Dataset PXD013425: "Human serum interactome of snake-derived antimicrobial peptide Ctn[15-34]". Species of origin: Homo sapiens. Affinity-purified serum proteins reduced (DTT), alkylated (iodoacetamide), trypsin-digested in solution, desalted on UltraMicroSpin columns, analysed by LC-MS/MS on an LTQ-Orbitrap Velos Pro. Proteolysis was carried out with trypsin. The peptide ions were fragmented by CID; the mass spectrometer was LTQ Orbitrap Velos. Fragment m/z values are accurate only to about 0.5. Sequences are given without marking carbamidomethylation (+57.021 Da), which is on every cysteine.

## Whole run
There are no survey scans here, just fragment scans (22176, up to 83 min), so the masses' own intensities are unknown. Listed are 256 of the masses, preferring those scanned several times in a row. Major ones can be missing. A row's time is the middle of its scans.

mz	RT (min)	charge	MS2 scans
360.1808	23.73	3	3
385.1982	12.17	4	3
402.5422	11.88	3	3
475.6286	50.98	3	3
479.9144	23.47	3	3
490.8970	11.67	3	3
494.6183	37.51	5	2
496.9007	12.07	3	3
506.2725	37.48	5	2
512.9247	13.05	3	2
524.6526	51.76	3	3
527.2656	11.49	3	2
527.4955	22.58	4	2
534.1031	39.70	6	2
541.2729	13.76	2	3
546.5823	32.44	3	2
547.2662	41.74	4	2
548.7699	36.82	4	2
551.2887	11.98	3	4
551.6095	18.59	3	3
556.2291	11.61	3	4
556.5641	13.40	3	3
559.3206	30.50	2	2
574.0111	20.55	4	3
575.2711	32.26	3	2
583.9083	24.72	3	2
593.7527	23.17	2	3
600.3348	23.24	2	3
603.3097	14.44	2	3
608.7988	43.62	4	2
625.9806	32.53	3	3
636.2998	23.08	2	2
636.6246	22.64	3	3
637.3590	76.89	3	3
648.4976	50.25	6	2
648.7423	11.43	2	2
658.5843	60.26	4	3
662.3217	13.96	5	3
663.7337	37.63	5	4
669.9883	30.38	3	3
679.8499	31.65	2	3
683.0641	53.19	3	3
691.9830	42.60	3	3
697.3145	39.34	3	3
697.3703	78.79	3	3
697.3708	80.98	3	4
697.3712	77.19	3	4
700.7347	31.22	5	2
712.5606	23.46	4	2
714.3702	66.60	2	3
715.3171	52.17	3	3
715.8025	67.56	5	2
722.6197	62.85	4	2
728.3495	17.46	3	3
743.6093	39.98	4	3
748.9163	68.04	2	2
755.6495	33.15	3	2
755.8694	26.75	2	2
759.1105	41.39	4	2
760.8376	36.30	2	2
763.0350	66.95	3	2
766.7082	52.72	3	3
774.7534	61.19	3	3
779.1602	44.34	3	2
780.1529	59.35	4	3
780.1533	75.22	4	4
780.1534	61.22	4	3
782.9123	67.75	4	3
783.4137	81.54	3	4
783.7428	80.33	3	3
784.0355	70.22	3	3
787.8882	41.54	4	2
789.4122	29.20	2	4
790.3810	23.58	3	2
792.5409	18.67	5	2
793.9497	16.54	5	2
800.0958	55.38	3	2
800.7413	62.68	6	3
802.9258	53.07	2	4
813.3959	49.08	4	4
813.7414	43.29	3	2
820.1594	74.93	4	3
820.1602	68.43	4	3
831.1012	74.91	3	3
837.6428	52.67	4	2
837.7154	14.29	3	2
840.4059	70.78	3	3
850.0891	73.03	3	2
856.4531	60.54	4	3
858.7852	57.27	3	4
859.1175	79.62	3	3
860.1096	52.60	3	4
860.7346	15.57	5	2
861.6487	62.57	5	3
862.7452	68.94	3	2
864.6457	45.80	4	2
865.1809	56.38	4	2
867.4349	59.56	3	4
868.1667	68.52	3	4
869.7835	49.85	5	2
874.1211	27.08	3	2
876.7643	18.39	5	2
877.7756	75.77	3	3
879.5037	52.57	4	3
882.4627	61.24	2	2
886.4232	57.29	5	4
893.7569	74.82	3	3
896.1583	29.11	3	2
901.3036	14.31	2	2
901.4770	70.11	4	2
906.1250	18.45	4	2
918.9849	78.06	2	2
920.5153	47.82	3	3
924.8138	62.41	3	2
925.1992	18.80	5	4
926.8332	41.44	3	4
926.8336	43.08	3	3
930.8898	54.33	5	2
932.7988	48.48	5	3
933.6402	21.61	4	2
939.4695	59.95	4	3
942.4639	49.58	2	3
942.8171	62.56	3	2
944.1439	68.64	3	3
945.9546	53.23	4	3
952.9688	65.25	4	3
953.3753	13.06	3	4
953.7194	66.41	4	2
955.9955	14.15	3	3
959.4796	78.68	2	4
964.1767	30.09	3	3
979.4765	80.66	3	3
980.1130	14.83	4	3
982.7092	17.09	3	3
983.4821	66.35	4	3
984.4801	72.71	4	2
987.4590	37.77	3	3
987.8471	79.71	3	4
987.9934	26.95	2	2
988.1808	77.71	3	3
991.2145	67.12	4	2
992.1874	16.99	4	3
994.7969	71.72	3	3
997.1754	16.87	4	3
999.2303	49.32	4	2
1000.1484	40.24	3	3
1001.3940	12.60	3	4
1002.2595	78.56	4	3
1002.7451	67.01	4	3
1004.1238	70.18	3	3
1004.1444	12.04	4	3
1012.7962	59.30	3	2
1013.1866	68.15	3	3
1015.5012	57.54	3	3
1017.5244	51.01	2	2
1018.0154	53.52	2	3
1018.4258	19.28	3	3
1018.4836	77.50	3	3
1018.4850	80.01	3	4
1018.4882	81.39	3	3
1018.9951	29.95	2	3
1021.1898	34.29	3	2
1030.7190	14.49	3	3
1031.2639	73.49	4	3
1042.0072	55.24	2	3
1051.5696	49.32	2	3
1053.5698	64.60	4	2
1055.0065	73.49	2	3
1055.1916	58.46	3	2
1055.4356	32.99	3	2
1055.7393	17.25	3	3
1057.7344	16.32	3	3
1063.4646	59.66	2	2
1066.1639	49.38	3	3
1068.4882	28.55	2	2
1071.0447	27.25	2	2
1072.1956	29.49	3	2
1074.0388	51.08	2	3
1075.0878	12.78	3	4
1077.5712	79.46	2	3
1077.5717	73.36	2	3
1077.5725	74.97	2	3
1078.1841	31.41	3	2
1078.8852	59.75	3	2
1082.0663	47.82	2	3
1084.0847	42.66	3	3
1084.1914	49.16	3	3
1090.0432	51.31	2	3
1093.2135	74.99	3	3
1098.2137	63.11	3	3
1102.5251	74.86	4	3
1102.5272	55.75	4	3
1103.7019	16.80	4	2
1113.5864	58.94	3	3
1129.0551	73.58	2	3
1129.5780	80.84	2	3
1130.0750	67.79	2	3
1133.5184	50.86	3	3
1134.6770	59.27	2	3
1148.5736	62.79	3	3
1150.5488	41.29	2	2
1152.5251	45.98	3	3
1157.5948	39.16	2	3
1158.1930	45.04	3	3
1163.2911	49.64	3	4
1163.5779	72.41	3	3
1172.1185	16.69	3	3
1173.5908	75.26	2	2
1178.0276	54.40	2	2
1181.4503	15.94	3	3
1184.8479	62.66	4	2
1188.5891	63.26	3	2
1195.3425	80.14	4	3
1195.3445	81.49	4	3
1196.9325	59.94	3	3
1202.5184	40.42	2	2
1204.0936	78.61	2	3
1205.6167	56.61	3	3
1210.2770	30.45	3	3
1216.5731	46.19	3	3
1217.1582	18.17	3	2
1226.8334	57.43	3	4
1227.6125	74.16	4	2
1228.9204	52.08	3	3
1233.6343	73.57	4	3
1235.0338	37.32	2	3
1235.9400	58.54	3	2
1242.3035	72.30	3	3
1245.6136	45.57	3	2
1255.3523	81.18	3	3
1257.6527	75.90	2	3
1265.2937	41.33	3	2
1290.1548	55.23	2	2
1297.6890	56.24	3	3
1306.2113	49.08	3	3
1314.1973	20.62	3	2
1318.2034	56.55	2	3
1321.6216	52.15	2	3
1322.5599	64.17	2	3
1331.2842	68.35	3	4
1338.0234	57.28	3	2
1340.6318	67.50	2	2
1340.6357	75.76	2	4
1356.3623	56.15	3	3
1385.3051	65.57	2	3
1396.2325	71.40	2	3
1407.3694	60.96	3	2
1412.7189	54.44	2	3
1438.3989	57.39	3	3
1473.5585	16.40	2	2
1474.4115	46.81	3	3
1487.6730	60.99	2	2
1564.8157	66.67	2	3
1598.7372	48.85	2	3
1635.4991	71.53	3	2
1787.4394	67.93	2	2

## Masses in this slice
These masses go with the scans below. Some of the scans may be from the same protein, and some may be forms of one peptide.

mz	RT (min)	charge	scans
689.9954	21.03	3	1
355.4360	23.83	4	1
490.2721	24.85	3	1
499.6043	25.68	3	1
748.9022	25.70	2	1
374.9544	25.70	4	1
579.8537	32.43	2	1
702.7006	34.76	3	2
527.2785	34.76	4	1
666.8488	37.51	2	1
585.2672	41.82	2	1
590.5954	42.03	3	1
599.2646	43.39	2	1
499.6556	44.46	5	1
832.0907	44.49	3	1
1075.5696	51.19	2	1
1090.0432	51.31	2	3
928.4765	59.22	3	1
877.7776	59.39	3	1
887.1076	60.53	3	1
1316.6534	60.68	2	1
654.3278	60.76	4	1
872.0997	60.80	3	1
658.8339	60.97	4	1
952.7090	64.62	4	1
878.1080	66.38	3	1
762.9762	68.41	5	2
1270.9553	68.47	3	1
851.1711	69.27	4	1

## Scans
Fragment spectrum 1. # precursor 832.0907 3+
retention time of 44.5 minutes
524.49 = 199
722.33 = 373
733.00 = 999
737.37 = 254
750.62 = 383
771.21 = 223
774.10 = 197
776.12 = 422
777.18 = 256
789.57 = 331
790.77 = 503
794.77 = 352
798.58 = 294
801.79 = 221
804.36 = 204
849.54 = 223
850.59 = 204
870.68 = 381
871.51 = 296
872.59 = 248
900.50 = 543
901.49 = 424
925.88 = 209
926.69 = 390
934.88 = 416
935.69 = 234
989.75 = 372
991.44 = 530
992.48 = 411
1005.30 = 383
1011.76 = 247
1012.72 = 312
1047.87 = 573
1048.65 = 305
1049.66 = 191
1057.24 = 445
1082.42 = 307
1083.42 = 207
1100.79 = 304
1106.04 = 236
Possible sequences: {"LGDDLLQCHPAVKFPCGRPWK": "90%"}
From: Vitamin K-dependent protein C (PROC, P04070)
Annotated peaks: 1047.87 y17++, 900.50 y7, 991.44 y16++, 790.77 y13++, 934.88 y15++, 926.69 b16++, 870.68 y14++, 722.33 y12++, 794.77 y20+++, 737.37 b7-H2O or y18+++, 524.49 y8++

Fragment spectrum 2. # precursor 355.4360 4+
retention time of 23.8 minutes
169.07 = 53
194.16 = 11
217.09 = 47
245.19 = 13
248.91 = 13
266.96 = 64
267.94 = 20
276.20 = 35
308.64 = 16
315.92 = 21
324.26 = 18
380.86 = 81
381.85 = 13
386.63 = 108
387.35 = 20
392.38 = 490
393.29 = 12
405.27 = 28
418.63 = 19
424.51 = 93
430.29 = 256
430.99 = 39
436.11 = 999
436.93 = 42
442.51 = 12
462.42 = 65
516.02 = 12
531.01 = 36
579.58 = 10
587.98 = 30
Possible sequences: {"LMNHYINKETR": "99%"}
From: Protein Z-dependent protease inhibitor (SERPINA10, Q9UK55)
Annotated peaks: 436.11 y10+++, 392.38 y9+++, 430.29 y10-H2O+++ or y10-NH3+++, 386.63 b6++ or y9-H2O+++, 380.86 y6++, 462.42 y7++, 217.09 a2, 531.01 y8++, 276.20 y2, 587.98 y9++, 405.27 y3

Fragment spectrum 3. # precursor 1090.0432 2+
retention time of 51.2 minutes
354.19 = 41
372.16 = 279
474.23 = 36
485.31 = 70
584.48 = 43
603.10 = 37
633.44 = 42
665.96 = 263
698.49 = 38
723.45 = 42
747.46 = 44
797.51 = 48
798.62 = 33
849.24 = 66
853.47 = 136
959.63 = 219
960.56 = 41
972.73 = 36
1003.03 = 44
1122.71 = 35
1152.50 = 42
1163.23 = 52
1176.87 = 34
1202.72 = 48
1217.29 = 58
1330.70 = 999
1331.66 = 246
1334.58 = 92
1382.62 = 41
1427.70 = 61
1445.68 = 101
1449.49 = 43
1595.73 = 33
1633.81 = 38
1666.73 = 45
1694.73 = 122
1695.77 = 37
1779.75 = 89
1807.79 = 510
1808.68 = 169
Possible sequences: {"SSALDMEN[+0.9840]FRTEVNVLPGAK": "99%"}
From: Inter-alpha-trypsin inhibitor heavy chain H2 (ITIH2, P19823)
Annotated peaks: 1330.70 y12, 1807.79 b16, 372.16 y4, 665.96 y12++, 1331.66 y12 isotope, 1808.68 b16 isotope, 853.47 y15++, 1694.73 b15, 1445.68 y13, 1779.75 a16, 485.31 y5, 849.24 b8, 1427.70 y13-H2O, 797.51 y8, 1666.73 a15, 1003.03 y18++, 584.48 y6, 1152.50 b10, 723.45 y13++, 354.19 y4-H2O, 1382.62 b12, 698.49 y7, 1695.77 b15 isotope, 474.23 b5, 1595.73 b14

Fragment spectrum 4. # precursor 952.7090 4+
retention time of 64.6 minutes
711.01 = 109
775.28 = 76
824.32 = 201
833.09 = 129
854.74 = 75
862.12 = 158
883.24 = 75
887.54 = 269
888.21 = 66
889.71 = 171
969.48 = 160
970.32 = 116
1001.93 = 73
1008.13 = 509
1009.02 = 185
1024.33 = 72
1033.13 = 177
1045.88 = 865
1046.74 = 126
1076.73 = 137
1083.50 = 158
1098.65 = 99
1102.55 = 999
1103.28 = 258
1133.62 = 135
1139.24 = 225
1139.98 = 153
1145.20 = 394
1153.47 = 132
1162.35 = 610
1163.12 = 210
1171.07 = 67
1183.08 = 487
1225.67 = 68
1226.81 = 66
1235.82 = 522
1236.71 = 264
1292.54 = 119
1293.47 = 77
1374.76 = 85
Possible sequences: {"VYLQGLIDCYLFGNSSTVLEDSKSNEKAEEWGR": "99%"}
From: Serum amyloid A-4 protein (SAA4, P35542)
Annotated peaks: 1102.55 y29+++, 1045.88 y27+++, 1162.35 y21++, 1235.82 y22++, 1008.13 y26+++, 1145.20 y30+++, 824.32 y22+++, 1033.13 y18++, 889.71 y15++, 969.48 y25+++, 1083.50 y28+++, 862.12 y23+++, 1076.73 y19++, 1133.62 y20++, 833.09 y14++, 1292.54 y23++, 711.01 y12++, 775.28 y21+++, 1225.67 b10, 1226.81 b10 isotope

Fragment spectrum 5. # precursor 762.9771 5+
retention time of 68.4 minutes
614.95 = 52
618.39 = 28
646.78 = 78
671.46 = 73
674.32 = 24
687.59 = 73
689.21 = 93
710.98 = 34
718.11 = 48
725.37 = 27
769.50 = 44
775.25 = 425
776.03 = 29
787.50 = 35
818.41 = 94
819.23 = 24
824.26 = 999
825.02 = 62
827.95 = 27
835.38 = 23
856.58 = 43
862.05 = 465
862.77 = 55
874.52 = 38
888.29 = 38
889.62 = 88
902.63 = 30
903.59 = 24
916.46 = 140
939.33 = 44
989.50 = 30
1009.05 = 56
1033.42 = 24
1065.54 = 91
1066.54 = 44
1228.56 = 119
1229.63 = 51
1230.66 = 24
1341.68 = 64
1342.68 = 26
Possible sequences: {"VYLQGLIDCYLFGNSSTVLEDSKSNEKAEEWGR with an M+3 precursor": "75%", "VYLQGLIDCYLFGN[+0.9840]SSTVLEDSKSNEKAEEWGR with an M+2 precursor": "10%", "another sequence or form": "15%"}
Either deamidation, or the instrument picked a heavier isotope.
From: Serum amyloid A-4 protein (SAA4, P35542)
Annotated peaks under the best match: 824.26 y22+++, 862.05 y23+++, 775.25 y21+++, 818.41 y22-H2O+++ or y22-NH3+++, 689.21 y18+++, 889.62 y15++, 787.50 b7, 710.98 y12++, 989.50 y17++, 902.63 b8, 674.32 b6

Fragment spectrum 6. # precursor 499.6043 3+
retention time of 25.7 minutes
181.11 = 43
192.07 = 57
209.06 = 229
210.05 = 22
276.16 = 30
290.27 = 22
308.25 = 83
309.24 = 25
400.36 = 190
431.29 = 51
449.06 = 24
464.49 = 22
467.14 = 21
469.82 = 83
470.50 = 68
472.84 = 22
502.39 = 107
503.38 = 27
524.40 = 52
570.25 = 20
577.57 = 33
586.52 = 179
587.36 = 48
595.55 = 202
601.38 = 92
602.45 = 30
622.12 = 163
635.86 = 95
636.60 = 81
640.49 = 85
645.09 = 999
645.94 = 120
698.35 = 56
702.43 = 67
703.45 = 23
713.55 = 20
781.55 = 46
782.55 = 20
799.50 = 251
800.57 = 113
Possible sequences: {"AHVS[+27.9949]FKPTVAQQR": "90%"}
From: Inter-alpha-trypsin inhibitor heavy chain H2 (ITIH2, P19823)
Annotated peaks: 645.09 y11++, 799.50 y7, 209.06 b2, 595.55 y10++, 400.36 y7++, 586.52 y10-H2O++, 800.57 y7 isotope, 502.39 y4, 635.86 y11-H2O++, 601.38 y5, 308.25 b3, 702.43 y6, 698.35 b6, 431.29 y3, 181.11 a2, 602.45 y5 isotope, 503.38 y4 isotope, 703.45 y6 isotope, 464.49 y8++, 290.27 b3-H2O, 713.55 y12++, 570.25 b5

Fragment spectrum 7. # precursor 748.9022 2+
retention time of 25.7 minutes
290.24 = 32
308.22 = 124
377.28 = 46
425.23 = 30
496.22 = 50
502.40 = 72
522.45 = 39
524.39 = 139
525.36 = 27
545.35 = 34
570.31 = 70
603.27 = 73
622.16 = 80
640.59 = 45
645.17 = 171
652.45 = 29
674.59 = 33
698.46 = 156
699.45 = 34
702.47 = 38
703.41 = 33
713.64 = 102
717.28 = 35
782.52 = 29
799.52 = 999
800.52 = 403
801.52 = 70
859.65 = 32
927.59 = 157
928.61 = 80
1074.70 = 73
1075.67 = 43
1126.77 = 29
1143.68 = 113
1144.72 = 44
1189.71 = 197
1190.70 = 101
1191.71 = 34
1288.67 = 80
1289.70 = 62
Same neutral mass as scan 6, at another charge and at about the same time. Shared peaks include scan 6's b3, b5, b6, y4, y6, y7, y11++ and y12++.
Possible sequences: {"AHVS[+27.9949]FKPTVAQQR": "90%"}
From: Inter-alpha-trypsin inhibitor heavy chain H2 (ITIH2, P19823)
Annotated peaks: 799.52 y7, 800.52 y7 isotope, 1189.71 y10, 645.17 y11++, 927.59 y8, 698.46 b6, 308.22 b3, 713.64 y12++, 1190.70 y10 isotope, 1288.67 y11, 928.61 y8 isotope, 1074.70 y9, 502.40 y4, 570.31 b5, 1289.70 y11 isotope, 1075.67 y9 isotope, 702.47 y6, 699.45 b6 isotope, 290.24 b3-H2O, 782.52 y7-NH3

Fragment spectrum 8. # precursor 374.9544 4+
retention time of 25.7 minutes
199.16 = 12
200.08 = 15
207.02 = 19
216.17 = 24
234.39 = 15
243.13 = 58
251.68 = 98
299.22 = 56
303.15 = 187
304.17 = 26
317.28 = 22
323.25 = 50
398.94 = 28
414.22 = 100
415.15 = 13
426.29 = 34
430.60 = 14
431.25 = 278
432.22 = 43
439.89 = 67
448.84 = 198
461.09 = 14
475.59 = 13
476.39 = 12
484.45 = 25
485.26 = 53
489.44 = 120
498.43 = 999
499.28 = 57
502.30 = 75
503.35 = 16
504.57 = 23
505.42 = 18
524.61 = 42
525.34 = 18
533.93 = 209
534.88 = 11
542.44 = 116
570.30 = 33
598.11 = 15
Possible sequences: {"AHVS[+27.9949]FKPTVAQQR": "25%", "AHVSFKPT[+27.9949]VAQQR": "25%", "[+27.9949]-AHVSFKPTVAQQR": "25%", "AHVSFK[+27.9949]PTVAQQR": "5%", "another sequence or form": "20%"}
Positional isomers that this scan does not fully resolve.
From: Inter-alpha-trypsin inhibitor heavy chain H2 (ITIH2, P19823)
Annotated peaks under the best match: 498.43 b9++, 431.25 y3, 533.93 b10++, 448.84 b8++, 303.15 y2, 489.44 b9-H2O++, 414.22 y3-NH3, 251.68 y4++, 502.30 y4, 485.26 y4-NH3, 432.22 y3 isotope, 570.30 b5, 216.17 y3++, 503.35 y4 isotope, 415.15 y3-NH3 isotope

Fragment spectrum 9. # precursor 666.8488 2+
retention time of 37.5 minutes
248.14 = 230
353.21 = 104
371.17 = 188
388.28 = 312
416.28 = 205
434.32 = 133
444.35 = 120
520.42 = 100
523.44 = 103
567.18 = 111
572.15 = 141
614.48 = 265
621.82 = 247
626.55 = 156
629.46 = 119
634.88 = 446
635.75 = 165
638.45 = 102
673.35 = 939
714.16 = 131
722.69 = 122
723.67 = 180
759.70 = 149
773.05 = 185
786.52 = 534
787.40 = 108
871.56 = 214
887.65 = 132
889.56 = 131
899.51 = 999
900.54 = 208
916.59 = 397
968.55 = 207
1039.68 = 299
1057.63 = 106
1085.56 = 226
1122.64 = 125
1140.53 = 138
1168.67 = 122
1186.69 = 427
Possible sequences: {"TWRNDLIS[+27.9949]ATK": "70%", "TWRNDLISAT[+27.9949]K": "15%", "another sequence or form": "15%"}
Positional isomers that this scan does not fully resolve.
From: Inter-alpha-trypsin inhibitor heavy chain H2 (ITIH2, P19823)
Annotated peaks under the best match: 899.51 b7, 673.35 b5, 786.52 b6, 1186.69 b10, 388.28 y7++, 248.14 y2, 1085.56 b9, 871.56 y8-H2O or a7, 900.54 b7 isotope, 416.28 a3 or y4-H2O, 434.32 y4, 889.56 y8, 1168.67 b10-H2O, 444.35 b3, 787.40 b6 isotope, 523.44 y9++

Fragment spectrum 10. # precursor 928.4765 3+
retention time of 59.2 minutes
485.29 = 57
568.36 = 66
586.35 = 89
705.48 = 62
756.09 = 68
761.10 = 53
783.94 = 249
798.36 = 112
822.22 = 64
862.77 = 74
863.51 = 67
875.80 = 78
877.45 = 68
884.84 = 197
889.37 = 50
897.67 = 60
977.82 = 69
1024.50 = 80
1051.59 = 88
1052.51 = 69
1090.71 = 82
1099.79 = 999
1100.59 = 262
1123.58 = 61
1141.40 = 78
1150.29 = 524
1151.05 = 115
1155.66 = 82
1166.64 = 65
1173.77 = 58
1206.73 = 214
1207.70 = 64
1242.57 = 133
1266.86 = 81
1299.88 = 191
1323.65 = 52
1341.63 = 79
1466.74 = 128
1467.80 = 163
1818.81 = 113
Possible sequences: {"GKWLTPFDPVFTEVDTFHLDKYK": "90%"}
From: Protein Z-dependent protease inhibitor (SERPINA10, Q9UK55)
Annotated peaks: 1099.79 y18++, 1150.29 y19++, 1206.73 y20++, 1299.88 y21++, 586.35 b5, 1051.59 y8, 1090.71 y18-H2O++, 1024.50 b9-H2O, 977.82 y16++, 1052.51 y8 isotope, 568.36 b5-H2O, 1166.64 y9, 822.22 y13++, 1123.58 b10-H2O, 1173.77 b20++, 485.29 b4

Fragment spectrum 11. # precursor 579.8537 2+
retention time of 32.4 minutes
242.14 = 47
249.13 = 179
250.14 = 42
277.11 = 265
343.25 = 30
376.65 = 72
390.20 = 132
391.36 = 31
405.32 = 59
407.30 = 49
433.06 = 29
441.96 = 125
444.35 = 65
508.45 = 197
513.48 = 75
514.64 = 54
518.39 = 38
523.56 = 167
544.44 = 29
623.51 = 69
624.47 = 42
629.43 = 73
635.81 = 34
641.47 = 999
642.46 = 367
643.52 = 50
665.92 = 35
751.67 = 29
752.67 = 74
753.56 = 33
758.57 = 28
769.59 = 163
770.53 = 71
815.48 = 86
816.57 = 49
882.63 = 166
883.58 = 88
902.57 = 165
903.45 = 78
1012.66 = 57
Possible sequences: {"IYLQPGRLAK": "99%"}
From: Inter-alpha-trypsin inhibitor heavy chain H2 (ITIH2, P19823)
Annotated peaks: 641.47 y6, 642.46 y6 isotope, 277.11 b2, 249.13 a2, 523.56 y9++, 882.63 y8, 769.59 y7, 390.20 b3, 441.96 y8++, 883.58 y8 isotope, 770.53 y7 isotope, 623.51 y6-H2O, 1012.66 b9, 518.39 b4, 391.36 b3 isotope, 544.44 y5

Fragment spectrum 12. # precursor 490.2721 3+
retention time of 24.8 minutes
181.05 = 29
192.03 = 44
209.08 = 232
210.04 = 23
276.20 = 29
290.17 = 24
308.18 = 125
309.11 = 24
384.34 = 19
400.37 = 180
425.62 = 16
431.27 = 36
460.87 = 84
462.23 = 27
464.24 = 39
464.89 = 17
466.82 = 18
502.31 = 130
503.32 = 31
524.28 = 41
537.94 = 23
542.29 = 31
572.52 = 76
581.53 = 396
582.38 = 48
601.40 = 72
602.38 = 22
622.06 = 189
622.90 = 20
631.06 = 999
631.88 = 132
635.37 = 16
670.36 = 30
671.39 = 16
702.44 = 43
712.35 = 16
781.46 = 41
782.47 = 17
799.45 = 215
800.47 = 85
Relative to scan 7, the neutral mass is about 28.00 Da lighter. The peaks in common include that scan's b3, y4, y6 and y7. Shifted by that mass, divided by the ion's charge: scan 7's b5 to 542.29, b6 to 670.36, y11++ to 631.06.
Possible sequences: {"AHVSFKPTVAQQR": "99%"}
From: Inter-alpha-trypsin inhibitor heavy chain H2 (ITIH2, P19823)
Annotated peaks: 631.06 y11++, 581.53 y10++, 209.08 b2, 799.45 y7, 622.06 y11-H2O++, 400.37 y7++, 502.31 y4, 308.18 b3, 800.47 y7 isotope, 601.40 y5, 702.44 y6, 781.46 y7-H2O, 524.28 b5-H2O, 464.24 y8++, 431.27 y3, 503.32 y4 isotope, 542.29 b5, 670.36 b6, 181.05 a2, 290.17 b3-H2O, 537.94 y9++, 602.38 y5 isotope, 782.47 y7-H2O isotope, 671.39 b6 isotope

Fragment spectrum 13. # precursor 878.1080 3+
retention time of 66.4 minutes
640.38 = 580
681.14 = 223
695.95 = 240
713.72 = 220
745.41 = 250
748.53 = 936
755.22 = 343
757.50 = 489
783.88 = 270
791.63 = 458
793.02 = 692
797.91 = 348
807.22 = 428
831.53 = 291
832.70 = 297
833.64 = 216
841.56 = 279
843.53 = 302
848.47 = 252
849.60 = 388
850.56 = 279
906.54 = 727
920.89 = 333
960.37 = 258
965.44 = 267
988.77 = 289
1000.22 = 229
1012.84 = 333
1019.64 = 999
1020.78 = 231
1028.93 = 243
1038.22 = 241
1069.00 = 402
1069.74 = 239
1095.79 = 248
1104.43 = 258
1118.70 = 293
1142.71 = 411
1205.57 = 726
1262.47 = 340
Possible sequences: {"TILDDLRAEDHFSVIDFNQNIR with an M+1 precursor": "40%", "another sequence or form": "60%"}
From: Inter-alpha-trypsin inhibitor heavy chain H2 (ITIH2, P19823), if the peptide is right
Annotated peaks: 1019.64 y8, 906.54 y7, 640.38 b11++, 757.50 b13++, 791.63 y6, 807.22 b14++, 1142.71 b10, 920.89 b16++, 1118.70 y9, 745.41 y12++, 1020.78 y8 isotope

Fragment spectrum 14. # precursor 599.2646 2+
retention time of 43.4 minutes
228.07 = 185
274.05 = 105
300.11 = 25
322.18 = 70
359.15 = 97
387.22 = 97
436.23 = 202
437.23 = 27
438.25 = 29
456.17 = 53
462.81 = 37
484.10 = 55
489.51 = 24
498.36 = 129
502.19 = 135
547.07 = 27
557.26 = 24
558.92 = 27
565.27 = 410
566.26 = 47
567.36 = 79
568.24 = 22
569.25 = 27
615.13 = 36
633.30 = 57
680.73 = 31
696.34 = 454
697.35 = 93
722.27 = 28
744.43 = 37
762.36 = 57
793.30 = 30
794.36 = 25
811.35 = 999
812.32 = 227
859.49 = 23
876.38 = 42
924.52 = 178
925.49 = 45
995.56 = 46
Possible sequences: {"SS[+27.9949]ALDMENFR": "30%", "S[+27.9949]SALDMENFR": "30%", "[+27.9949]-SSALDMENFR": "30%"}
Positional isomers that this scan does not fully resolve.
From: Inter-alpha-trypsin inhibitor heavy chain H2 (ITIH2, P19823)
Annotated peaks under the best match: 811.35 y6, 696.34 y5, 565.27 y4, 812.32 y6 isotope, 436.23 y3, 924.52 y7, 502.19 b5, 498.36 y8++, 274.05 b3, 359.15 a4, 387.22 b4, 697.35 y5 isotope, 322.18 y2, 633.30 b6, 762.36 b7, 566.26 y4 isotope, 995.56 y8, 925.49 y7 isotope, 876.38 b8, 462.81 y7++, 744.43 b7-H2O, 793.30 y6-H2O, 437.23 y3 isotope, 859.49 b8-NH3

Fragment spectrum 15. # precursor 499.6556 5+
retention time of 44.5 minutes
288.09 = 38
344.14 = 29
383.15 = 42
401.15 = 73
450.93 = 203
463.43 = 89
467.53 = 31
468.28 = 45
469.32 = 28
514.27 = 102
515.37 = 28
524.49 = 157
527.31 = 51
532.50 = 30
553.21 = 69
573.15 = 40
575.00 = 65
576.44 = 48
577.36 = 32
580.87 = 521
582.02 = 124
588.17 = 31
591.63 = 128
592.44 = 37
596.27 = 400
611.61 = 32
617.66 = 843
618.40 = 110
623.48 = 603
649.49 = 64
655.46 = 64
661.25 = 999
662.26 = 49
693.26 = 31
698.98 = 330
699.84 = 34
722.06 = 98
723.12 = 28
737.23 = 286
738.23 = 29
Possible sequences: {"LGDDLLQCHPAVKFPCGRPWK": "99%"}
From: Vitamin K-dependent protein C (PROC, P04070)
Annotated peaks: 661.25 y16+++, 623.48 y15+++, 580.87 y14+++, 698.98 y17+++, 737.23 y18+++ or b7-H2O, 450.93 y7++, 524.49 y8++, 618.40 b16+++, 514.27 b5, 722.06 y12++, 401.15 b4, 383.15 b4-H2O, 515.37 b5 isotope

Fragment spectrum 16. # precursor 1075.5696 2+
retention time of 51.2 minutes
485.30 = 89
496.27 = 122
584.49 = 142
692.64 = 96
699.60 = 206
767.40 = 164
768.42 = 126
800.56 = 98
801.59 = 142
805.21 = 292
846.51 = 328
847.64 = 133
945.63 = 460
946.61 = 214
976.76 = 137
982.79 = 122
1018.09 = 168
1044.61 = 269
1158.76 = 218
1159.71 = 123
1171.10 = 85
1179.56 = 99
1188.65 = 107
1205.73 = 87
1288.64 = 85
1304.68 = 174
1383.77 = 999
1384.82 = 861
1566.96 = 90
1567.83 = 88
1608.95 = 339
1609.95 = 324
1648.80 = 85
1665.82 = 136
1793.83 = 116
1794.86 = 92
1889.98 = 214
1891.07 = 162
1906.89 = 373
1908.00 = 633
Possible sequences: {"VVNNS[+27.9949]PQPQNVVFDVQIPK": "80%", "[+27.9949]-VVNNSPQPQNVVFDVQIPK": "5%", "another sequence or form": "15%"}
Positional isomers that this scan does not fully resolve.
From: Inter-alpha-trypsin inhibitor heavy chain H2 (ITIH2, P19823)
Annotated peaks under the best match: 1383.77 y12, 1384.82 y12 isotope, 945.63 y8, 1906.89 b17, 1608.95 y14, 846.51 y7, 1609.95 y14 isotope, 805.21 y14++, 1044.61 y9, 1158.76 y10, 1889.98 b17-NH3, 946.61 y8 isotope, 699.60 y6, 1304.68 b12, 767.40 b7, 1891.07 b17-NH3 isotope, 584.49 y5, 976.76 y17++, 1665.82 b15, 847.64 y7 isotope, 1159.71 y10 isotope, 1793.83 b16, 1188.65 b11-NH3, 692.64 y12++, 1794.86 b16 isotope, 485.30 y4, 1205.73 b11, 1648.80 b15-NH3

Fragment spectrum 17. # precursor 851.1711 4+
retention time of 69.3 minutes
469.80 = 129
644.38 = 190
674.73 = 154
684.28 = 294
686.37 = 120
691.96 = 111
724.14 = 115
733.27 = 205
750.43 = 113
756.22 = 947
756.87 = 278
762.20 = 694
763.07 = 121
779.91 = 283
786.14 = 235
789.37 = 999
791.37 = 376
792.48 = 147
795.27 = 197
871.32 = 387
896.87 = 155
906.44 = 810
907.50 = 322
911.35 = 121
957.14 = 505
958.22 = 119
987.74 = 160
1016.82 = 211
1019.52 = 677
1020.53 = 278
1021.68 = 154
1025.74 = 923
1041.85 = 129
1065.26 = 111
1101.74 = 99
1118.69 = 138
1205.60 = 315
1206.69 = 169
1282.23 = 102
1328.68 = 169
Possible sequences: {"[-17.0265]-QTVEAMKTILDDLRAEDHFSVIDFNQNIR": "90%"}
From: Inter-alpha-trypsin inhibitor heavy chain H2 (ITIH2, P19823)
Annotated peaks: 1025.74 b18++, 906.44 y7, 762.20 b20+++, 1019.52 y8, 957.14 b17++, 871.32 b23+++, 791.37 y6, 907.50 y7 isotope, 1205.60 y10, 684.28 b18+++, 1020.53 y8 isotope, 733.27 b19+++, 795.27 b21+++, 644.38 y5, 1328.68 b12, 1206.69 y10 isotope, 792.48 y6 isotope, 1118.69 y9

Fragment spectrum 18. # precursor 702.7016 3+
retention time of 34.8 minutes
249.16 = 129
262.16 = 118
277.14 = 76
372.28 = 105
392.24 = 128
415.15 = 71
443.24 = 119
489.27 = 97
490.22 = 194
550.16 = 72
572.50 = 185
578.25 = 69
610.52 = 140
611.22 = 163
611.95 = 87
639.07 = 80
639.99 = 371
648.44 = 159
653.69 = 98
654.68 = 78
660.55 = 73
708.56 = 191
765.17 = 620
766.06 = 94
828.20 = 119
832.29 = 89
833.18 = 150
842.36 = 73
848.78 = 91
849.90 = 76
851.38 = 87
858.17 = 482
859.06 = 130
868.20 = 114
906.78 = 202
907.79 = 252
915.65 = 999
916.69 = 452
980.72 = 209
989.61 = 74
Possible sequences: {"YLDWIHGHIRDKEAPQK": "99%"}
From: Vitamin K-dependent protein C (PROC, P04070)
Annotated peaks: 915.65 y15++, 765.17 y13++, 858.17 y14++, 639.99 y11++, 980.72 b16++, 708.56 y12++, 572.50 y5 or y14+++, 249.16 a2, 392.24 b3, 443.24 y4, 868.20 b14++, 372.28 y3, 832.29 b13++, 277.14 b2, 415.15 b6++, 578.25 b4

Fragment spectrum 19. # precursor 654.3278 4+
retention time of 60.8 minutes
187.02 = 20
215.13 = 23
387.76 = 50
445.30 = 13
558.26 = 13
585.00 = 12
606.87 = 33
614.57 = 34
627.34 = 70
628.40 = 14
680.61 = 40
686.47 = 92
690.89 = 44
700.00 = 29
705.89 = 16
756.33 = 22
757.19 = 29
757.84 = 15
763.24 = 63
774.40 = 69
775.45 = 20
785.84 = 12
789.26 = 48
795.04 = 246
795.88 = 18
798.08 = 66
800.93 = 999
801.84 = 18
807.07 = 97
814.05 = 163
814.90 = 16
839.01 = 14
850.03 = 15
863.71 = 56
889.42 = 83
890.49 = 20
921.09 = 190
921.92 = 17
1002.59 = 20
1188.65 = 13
Possible sequences: {"TILDDLRAEDHFSVIDFN[-17.0265]QNIR": "15%", "TILDDLRAEDHFSVIDFNQN[-17.0265]IR": "15%", "TILDDLRAEDHFSVIDFNQ[-17.0265]NIR": "5%", "another sequence or form": "65%"}
Positional isomers that this scan does not fully resolve.
From: Inter-alpha-trypsin inhibitor heavy chain H2 (ITIH2, P19823), if the peptide is right
Annotated peaks under the best match: 800.93 y20+++, 921.09 b16++, 814.05 b21+++, 807.07 b14++, 686.47 y17+++, 889.42 y7, 627.34 y5, 774.40 y6, 798.08 b14-H2O++, 763.24 y19+++, 863.71 b15++, 387.76 y6++, 614.57 b16+++, 215.13 b2, 756.33 y6-H2O, 890.49 y7 isotope, 775.45 y6 isotope, 628.40 y5 isotope

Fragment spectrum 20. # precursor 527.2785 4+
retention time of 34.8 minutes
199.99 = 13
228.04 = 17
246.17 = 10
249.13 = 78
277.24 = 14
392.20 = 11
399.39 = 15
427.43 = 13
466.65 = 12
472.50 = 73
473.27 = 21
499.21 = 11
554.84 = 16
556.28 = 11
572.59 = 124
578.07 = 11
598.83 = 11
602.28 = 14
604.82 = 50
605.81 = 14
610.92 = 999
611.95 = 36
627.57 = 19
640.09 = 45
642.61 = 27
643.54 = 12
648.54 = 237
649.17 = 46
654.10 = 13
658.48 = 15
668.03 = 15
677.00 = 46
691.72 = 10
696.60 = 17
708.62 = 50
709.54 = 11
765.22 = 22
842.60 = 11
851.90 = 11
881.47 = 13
The same neutral mass as scan 18, at another charge and at about the same time. Recurring here: scan 18's y11++, y12++ and y13++.
Possible sequences: {"YLDWIHGHIRDKEAPQK": "99%"}
From: Vitamin K-dependent protein C (PROC, P04070)
Annotated peaks: 610.92 y15+++, 648.54 y16+++, 572.59 y14+++ or y5, 249.13 a2, 708.62 y12++, 640.09 y11++, 765.22 y13++

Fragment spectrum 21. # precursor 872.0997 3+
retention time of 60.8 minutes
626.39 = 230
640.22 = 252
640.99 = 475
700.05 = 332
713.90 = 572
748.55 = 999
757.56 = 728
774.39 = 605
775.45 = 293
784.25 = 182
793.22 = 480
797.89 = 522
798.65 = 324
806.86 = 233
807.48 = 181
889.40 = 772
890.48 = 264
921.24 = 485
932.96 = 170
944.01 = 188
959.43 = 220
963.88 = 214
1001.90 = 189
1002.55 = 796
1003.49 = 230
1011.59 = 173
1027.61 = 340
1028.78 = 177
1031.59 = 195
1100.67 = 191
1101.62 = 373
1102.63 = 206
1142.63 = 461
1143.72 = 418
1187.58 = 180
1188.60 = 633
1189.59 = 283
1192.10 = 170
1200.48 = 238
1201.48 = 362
Possible sequences: {"TILDDLRAEDHFSVIDFNQN[-17.0265]IR": "30%", "TILDDLRAEDHFSVIDFN[-17.0265]QNIR": "30%", "TILDDLRAEDHFSVIDFNQ[-17.0265]NIR": "15%", "another sequence or form": "25%"}
Positional isomers that this scan does not fully resolve.
From: Inter-alpha-trypsin inhibitor heavy chain H2 (ITIH2, P19823), if the peptide is right
Annotated peaks under the best match: 1002.55 y8, 889.40 y7, 757.56 b13++, 1188.60 y10, 774.39 y6, 713.90 b12++, 921.24 b16++, 1142.63 b10, 1143.72 b10 isotope, 1101.62 y9, 1027.61 b9, 775.45 y6 isotope, 1189.59 y10 isotope, 890.48 y7 isotope, 640.22 b11++, 806.86 b14++, 1003.49 y8 isotope, 1102.63 y9 isotope, 1028.78 b9 isotope

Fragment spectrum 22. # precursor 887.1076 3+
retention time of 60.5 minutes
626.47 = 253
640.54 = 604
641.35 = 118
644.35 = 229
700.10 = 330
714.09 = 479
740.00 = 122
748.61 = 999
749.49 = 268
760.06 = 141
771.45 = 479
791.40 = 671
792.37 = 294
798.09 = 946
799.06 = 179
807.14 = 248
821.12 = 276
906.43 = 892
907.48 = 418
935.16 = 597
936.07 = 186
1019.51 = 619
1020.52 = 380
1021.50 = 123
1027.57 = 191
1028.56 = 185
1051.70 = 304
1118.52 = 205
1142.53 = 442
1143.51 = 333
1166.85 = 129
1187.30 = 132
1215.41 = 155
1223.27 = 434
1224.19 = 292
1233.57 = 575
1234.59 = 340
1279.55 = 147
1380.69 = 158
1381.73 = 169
Against scan 17, this peptide measures about 742.35 Da lighter. Shared peaks include scan 17's y5, y6, y7, y8 and y9.
Possible sequences: {"TILDDLRAEDHFS[+27.9949]VIDFNQNIR": "90%"}
From: Inter-alpha-trypsin inhibitor heavy chain H2 (ITIH2, P19823)
Annotated peaks: 906.43 y7, 791.40 y6, 1019.51 y8, 640.54 b11++, 935.16 b16++, 1233.57 y10, 714.09 b12++, 771.45 b13++, 1142.53 b10, 1223.27 y20++, 907.48 y7 isotope, 1020.52 y8 isotope, 1234.59 y10 isotope, 1143.51 b10 isotope, 1051.70 y17++, 792.37 y6 isotope, 821.12 b14++, 644.35 y5, 1118.52 y9, 1027.57 b9, 1381.73 y11 isotope, 1380.69 y11, 1279.55 b11 or y21++, 1166.85 y19++, 740.00 y18+++

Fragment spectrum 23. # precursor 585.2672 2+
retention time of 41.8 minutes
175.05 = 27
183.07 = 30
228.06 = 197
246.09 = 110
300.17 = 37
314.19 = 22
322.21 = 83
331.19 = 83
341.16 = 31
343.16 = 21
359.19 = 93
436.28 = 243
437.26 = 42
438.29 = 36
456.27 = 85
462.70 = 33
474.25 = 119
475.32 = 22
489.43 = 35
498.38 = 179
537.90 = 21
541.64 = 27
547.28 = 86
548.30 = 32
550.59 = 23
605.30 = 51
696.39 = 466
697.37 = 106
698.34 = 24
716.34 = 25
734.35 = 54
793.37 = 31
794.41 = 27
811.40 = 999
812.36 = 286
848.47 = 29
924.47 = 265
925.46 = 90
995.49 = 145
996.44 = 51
Against scan 3, the neutral mass is about 1009.55 Da lighter. Shared peaks include that scan's b5. Moved by the same mass, divided by the ion's charge: scan 3's y13 to 436.28 (y3 here), y18++ to 498.38 (y8++ here).
Possible sequences: {"SSALDMENFR": "99%"}
From: Inter-alpha-trypsin inhibitor heavy chain H2 (ITIH2, P19823)
Annotated peaks: 811.40 y6, 696.39 y5, 812.36 y6 isotope, 924.47 y7, 436.28 y3, 228.06 b3-H2O, 498.38 y8++, 995.49 y8 or b9, 474.25 b5, 246.09 b3, 697.37 y5 isotope, 359.19 b4, 925.46 y7 isotope, 547.28 y4-H2O, 456.27 b5-H2O, 322.21 y2, 331.19 a4, 734.35 b7, 605.30 b6, 437.26 y3 isotope, 462.70 y7++, 793.37 y6-H2O, 341.16 b4-H2O, 848.47 b8, 716.34 b7-H2O, 475.32 b5 isotope

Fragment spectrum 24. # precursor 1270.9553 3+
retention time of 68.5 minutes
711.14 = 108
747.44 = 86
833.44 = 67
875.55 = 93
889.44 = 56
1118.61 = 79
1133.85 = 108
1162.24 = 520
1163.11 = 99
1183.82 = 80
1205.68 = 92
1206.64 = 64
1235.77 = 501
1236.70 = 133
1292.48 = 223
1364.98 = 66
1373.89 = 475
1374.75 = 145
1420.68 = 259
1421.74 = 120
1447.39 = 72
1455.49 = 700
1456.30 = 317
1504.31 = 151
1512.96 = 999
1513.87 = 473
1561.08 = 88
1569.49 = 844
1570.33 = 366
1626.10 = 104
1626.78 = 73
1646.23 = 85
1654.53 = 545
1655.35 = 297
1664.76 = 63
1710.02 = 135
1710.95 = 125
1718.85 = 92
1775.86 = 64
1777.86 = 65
Possible sequences: {"VYLQGLIDCYLFGNSSTVLEDSKSNEKAEEWGR with an M+3 precursor": "85%", "another sequence or form": "15%"}
From: Serum amyloid A-4 protein (SAA4, P35542)
Annotated peaks: 1162.24 y21++, 1235.77 y22++, 1373.89 y24++, 1420.68 y12, 1292.48 y23++, 1421.74 y12 isotope, 711.14 y12++, 1133.85 y20++, 875.55 y7, 1205.68 y10, 747.44 y6, 1118.61 y9, 1364.98 y24-H2O++, 1777.86 y15, 1206.64 y10 isotope, 1664.76 y14, 889.44 y15++

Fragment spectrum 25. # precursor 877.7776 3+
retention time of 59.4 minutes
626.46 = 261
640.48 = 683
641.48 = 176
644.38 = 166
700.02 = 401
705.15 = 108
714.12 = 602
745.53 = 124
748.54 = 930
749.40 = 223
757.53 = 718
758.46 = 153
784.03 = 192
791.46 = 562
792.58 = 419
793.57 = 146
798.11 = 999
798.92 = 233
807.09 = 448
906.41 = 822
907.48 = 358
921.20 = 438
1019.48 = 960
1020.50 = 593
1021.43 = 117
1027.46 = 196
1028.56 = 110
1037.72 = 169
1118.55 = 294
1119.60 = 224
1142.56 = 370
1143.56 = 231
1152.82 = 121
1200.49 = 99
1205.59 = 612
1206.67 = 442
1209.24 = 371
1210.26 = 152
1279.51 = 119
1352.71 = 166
Against scan 22, the neutral mass is about 27.99 Da lighter. The peaks in common include scan 22's b10, b11++, b12++, y5, y6, y7, y8 and y9. Moved by the same mass, divided by the ion's charge: scan 22's b13++ to 757.53, b14++ to 807.09, b16++ to 921.20, y10 to 1205.59, y11 to 1352.71.
Possible sequences: {"TILDDLRAEDHFSVIDFNQNIR": "99%"}
From: Inter-alpha-trypsin inhibitor heavy chain H2 (ITIH2, P19823)
Annotated peaks: 1019.48 y8, 906.41 y7, 757.53 b13++, 640.48 b11++, 1205.59 y10, 714.12 b12++, 1020.50 y8 isotope, 791.46 y6, 807.09 b14++, 1206.67 y10 isotope, 921.20 b16++, 1209.24 y20++, 1142.56 b10, 907.48 y7 isotope, 1118.55 y9, 1143.56 b10 isotope, 1119.60 y9 isotope, 1027.46 b9, 1037.72 y17++, 1352.71 y11, 644.38 y5, 745.53 y12++, 1152.82 y19++, 1279.51 b11, 1028.56 b9 isotope

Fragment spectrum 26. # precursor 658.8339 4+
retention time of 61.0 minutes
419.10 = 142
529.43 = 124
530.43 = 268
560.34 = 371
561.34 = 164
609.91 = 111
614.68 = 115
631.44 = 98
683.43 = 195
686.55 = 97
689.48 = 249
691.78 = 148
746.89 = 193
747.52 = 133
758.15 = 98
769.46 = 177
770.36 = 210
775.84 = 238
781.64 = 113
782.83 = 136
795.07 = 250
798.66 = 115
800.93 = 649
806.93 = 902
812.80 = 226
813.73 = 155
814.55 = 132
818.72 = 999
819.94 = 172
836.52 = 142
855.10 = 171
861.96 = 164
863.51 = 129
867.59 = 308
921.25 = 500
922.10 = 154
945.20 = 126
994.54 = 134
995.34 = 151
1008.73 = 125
Possible sequences: no confident match

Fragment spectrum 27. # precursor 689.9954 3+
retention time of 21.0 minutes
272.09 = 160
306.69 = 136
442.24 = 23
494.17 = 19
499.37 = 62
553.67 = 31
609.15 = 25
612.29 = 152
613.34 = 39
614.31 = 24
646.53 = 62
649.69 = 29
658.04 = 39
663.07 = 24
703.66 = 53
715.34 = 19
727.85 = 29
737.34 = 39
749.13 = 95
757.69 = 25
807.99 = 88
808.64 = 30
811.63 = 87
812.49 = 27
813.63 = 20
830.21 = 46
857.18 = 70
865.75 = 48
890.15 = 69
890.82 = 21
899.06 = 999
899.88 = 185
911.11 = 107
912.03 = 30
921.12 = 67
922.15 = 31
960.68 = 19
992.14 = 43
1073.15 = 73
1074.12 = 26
Possible sequences: {"SHLKRDTEDQEDQVDPR": "90%"}
From: Vitamin K-dependent protein C (PROC, P04070)
Annotated peaks: 899.06 b15++, 272.09 y2, 737.34 b6, 727.85 b12++

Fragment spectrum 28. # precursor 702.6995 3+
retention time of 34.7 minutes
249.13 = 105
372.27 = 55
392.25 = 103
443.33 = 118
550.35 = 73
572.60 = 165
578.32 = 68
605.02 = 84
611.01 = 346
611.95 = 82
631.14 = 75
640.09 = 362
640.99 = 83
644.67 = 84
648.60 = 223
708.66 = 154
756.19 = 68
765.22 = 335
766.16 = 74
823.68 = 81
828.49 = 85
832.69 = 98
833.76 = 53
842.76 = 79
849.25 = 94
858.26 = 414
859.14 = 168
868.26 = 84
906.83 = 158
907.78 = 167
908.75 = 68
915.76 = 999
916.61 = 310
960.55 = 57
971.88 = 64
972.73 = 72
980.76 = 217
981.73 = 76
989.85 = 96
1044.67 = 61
The same precursor as scan 18 and at about the same time. Recurring here: scan 18's b16++, y3, y4, y11++, y12++, y13++, y14++ and y15++.
Possible sequences: {"YLDWIHGHIRDKEAPQK": "99%"}
From: Vitamin K-dependent protein C (PROC, P04070)
Annotated peaks: 915.76 y15++, 858.26 y14++, 640.09 y11++, 611.01 y15+++, 765.22 y13++, 980.76 b16++, 907.78 b15-H2O++, 572.60 y14+++ or y5, 708.66 y12++, 443.33 y4, 249.13 a2, 392.25 b3, 832.69 b13++, 849.25 y14-H2O++, 828.49 b6, 868.26 b14++, 823.68 b13-H2O++, 631.14 y11-H2O++, 550.35 a4, 578.32 b4, 756.19 y13-H2O++, 372.27 y3

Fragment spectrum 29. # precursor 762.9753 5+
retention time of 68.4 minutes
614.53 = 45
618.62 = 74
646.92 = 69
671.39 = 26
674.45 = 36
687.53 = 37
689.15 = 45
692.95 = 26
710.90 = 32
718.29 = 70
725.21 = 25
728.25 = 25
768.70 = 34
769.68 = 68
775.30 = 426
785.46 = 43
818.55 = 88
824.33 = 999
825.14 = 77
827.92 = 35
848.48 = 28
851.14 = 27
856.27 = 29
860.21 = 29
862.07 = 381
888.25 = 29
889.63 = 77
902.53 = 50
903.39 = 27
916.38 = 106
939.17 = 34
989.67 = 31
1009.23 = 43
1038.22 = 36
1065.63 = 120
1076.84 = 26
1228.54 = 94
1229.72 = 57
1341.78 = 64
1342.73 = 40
Possible sequences: {"VYLQGLIDCYLFGNSSTVLEDSKSNEKAEEWGR with an M+3 precursor": "85%", "another sequence or form": "15%"}
From: Serum amyloid A-4 protein (SAA4, P35542)
Annotated peaks: 824.33 y22+++, 775.30 y21+++, 862.07 y23+++, 916.38 y24+++ or b16++, 902.53 b8, 674.45 b6, 939.17 y16++, 989.67 y17++, 903.39 b8 isotope

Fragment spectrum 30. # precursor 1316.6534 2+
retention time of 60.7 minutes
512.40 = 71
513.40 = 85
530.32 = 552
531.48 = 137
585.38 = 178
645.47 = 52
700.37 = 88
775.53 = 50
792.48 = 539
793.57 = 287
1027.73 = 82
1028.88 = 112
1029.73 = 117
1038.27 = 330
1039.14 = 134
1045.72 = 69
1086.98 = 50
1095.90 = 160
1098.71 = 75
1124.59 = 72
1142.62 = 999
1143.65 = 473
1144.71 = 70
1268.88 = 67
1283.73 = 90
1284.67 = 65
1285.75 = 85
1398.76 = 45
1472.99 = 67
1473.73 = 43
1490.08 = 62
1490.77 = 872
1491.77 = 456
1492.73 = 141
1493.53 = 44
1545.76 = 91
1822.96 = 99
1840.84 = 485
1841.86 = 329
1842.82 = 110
Against scan 22, the neutral mass is about 27.01 Da lighter. Shared peaks include scan 22's b9 and b10. Shifted by that mass, divided by the ion's charge: that scan's y17++ to 1038.27.
Possible sequences: {"TILDDLRAEDHFSVIDFN[+0.9840]QNIR": "75%", "TILDDLRAEDHFSVIDFNQN[+0.9840]IR": "5%", "TILDDLRAEDHFSVIDFNQ[+0.9840]NIR": "5%"}
Positional isomers that this scan does not fully resolve.
From: Inter-alpha-trypsin inhibitor heavy chain H2 (ITIH2, P19823)
Annotated peaks under the best match: 1142.62 b10, 1490.77 y12, 530.32 y4, 792.48 y6, 1840.84 b16, 1143.65 b10 isotope, 1491.77 y12 isotope, 1038.27 y17++, 1841.86 b16 isotope, 793.57 y6 isotope, 1095.90 y18++, 531.48 y4 isotope, 1822.96 b16-H2O, 513.40 y4-NH3, 1027.73 b9, 1124.59 b10-H2O, 512.40 y4-H2O, 645.47 y5, 775.53 y6-NH3, 1398.76 a12, 1473.73 y12-NH3

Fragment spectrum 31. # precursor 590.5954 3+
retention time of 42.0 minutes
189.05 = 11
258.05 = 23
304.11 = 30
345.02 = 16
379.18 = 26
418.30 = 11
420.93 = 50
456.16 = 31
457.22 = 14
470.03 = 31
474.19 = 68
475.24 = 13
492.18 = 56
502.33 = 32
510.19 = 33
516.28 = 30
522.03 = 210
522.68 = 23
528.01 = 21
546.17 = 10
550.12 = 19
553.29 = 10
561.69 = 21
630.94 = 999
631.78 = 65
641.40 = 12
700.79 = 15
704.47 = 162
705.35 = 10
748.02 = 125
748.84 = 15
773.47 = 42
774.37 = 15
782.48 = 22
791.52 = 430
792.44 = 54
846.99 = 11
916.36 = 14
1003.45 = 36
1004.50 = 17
Possible sequences: {"STSSFPCPAGHFN[+0.9840]GFR": "40%", "another sequence or form": "60%"}
From: Galectin-3-binding protein (LGALS3BP, Q08380), if the peptide is right
Annotated peaks: 630.94 y11++, 791.52 y14++, 522.03 y14-H2O+++, 704.47 y12++, 748.02 y13++, 492.18 b5-H2O, 420.93 y11+++, 1003.45 y9, 510.19 b5, 502.33 y9++, 470.03 y12+++, 379.18 y3, 258.05 b3-H2O, 782.48 y14-H2O++, 561.69 y15+++, 528.01 y14+++, 1004.50 y9 isotope

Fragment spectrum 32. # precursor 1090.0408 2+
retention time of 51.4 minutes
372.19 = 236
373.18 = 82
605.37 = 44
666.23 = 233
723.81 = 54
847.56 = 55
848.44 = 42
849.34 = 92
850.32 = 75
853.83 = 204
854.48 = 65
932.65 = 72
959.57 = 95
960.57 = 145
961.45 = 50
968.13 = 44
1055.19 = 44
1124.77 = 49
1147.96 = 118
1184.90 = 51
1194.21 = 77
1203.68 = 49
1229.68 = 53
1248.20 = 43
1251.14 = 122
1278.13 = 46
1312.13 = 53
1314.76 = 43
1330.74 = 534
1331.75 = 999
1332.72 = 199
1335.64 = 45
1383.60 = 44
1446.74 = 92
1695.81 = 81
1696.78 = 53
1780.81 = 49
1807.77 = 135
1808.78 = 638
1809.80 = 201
Same precursor as scan 3 and at about the same time. Recurring here: scan 3's b8, b16, y4, y12, y12++ and y15++.
Possible sequences: {"SSALDMEN[+0.9840]FRTEVNVLPGAK": "55%", "another sequence or form": "45%"}
From: Inter-alpha-trypsin inhibitor heavy chain H2 (ITIH2, P19823), if the peptide is right
Annotated peaks: 1330.74 y12, 372.19 y4, 666.23 y12++, 853.83 y15++, 1807.77 b16, 849.34 b8, 373.18 y4 isotope, 605.37 b6

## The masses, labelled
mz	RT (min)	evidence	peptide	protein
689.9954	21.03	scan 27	SHLKRDTEDQEDQVDPR	PROC
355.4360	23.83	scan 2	LMNHYINKETR	SERPINA10
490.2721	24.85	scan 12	AHVSFKPTVAQQR	ITIH2
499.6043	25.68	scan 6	AHVS[+27.9949]FKPTVAQQR	ITIH2
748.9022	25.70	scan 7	AHVS[+27.9949]FKPTVAQQR	ITIH2
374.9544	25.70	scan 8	AHVS[+27.9949]FKPTVAQQR (site uncertain)	ITIH2
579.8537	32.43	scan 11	IYLQPGRLAK	ITIH2
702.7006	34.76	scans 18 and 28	YLDWIHGHIRDKEAPQK	PROC
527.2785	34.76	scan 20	YLDWIHGHIRDKEAPQK	PROC
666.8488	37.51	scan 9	TWRNDLIS[+27.9949]ATK (site uncertain)	ITIH2
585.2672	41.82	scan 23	SSALDMENFR	ITIH2
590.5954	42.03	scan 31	STSSFPCPAGHFN[+0.9840]GFR (only a guess)	LGALS3BP, if the peptide is right
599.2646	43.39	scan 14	SS[+27.9949]ALDMENFR (site uncertain)	ITIH2
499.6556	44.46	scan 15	LGDDLLQCHPAVKFPCGRPWK	PROC
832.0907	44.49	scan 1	LGDDLLQCHPAVKFPCGRPWK	PROC
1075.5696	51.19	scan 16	VVNNS[+27.9949]PQPQNVVFDVQIPK (site uncertain)	ITIH2
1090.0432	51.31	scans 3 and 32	SSALDMEN[+0.9840]FRTEVNVLPGAK	ITIH2
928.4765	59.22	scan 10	GKWLTPFDPVFTEVDTFHLDKYK	SERPINA10
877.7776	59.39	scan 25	TILDDLRAEDHFSVIDFNQNIR	ITIH2
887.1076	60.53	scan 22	TILDDLRAEDHFS[+27.9949]VIDFNQNIR	ITIH2
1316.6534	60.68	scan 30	TILDDLRAEDHFSVIDFN[+0.9840]QNIR (site uncertain)	ITIH2
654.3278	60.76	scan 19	TILDDLRAEDHFSVIDFN[-17.0265]QNIR (only a guess)	ITIH2, if the peptide is right
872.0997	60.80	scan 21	TILDDLRAEDHFSVIDFNQN[-17.0265]IR (only a guess)	ITIH2, if the peptide is right
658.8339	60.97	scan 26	no label	-
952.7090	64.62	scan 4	VYLQGLIDCYLFGNSSTVLEDSKSNEKAEEWGR	SAA4
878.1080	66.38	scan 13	TILDDLRAEDHFSVIDFNQNIR with an M+1 precursor (only a guess)	ITIH2, if the peptide is right
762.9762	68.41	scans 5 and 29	VYLQGLIDCYLFGNSSTVLEDSKSNEKAEEWGR with an M+3 precursor	SAA4
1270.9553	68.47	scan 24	VYLQGLIDCYLFGNSSTVLEDSKSNEKAEEWGR with an M+3 precursor	SAA4
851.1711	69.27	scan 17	[-17.0265]-QTVEAMKTILDDLRAEDHFSVIDFNQNIR	ITIH2

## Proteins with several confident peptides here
- Scans 1, 15, 18, 20, 27 and 28: 3 peptides of Vitamin K-dependent protein C (PROC, P04070). These scans cover residues 168-188, 195-211 and 441-457 of its 461 residues.
- Scans 2 and 10: 2 peptides of Protein Z-dependent protease inhibitor (SERPINA10, Q9UK55). These scans cover residues 204-214 and 240-262 of its 444 residues.
- Scans 3, 6, 7, 8, 9, 11, 12, 14, 16, 17, 22, 23, 25 and 30: 8 peptides of Inter-alpha-trypsin inhibitor heavy chain H2 (ITIH2, P19823). These scans cover residues 94-112, 157-176, 198-207, 247-259 and 328-367 of its 946 residues. Scans 13, 19, 21 and 32 may belong here too.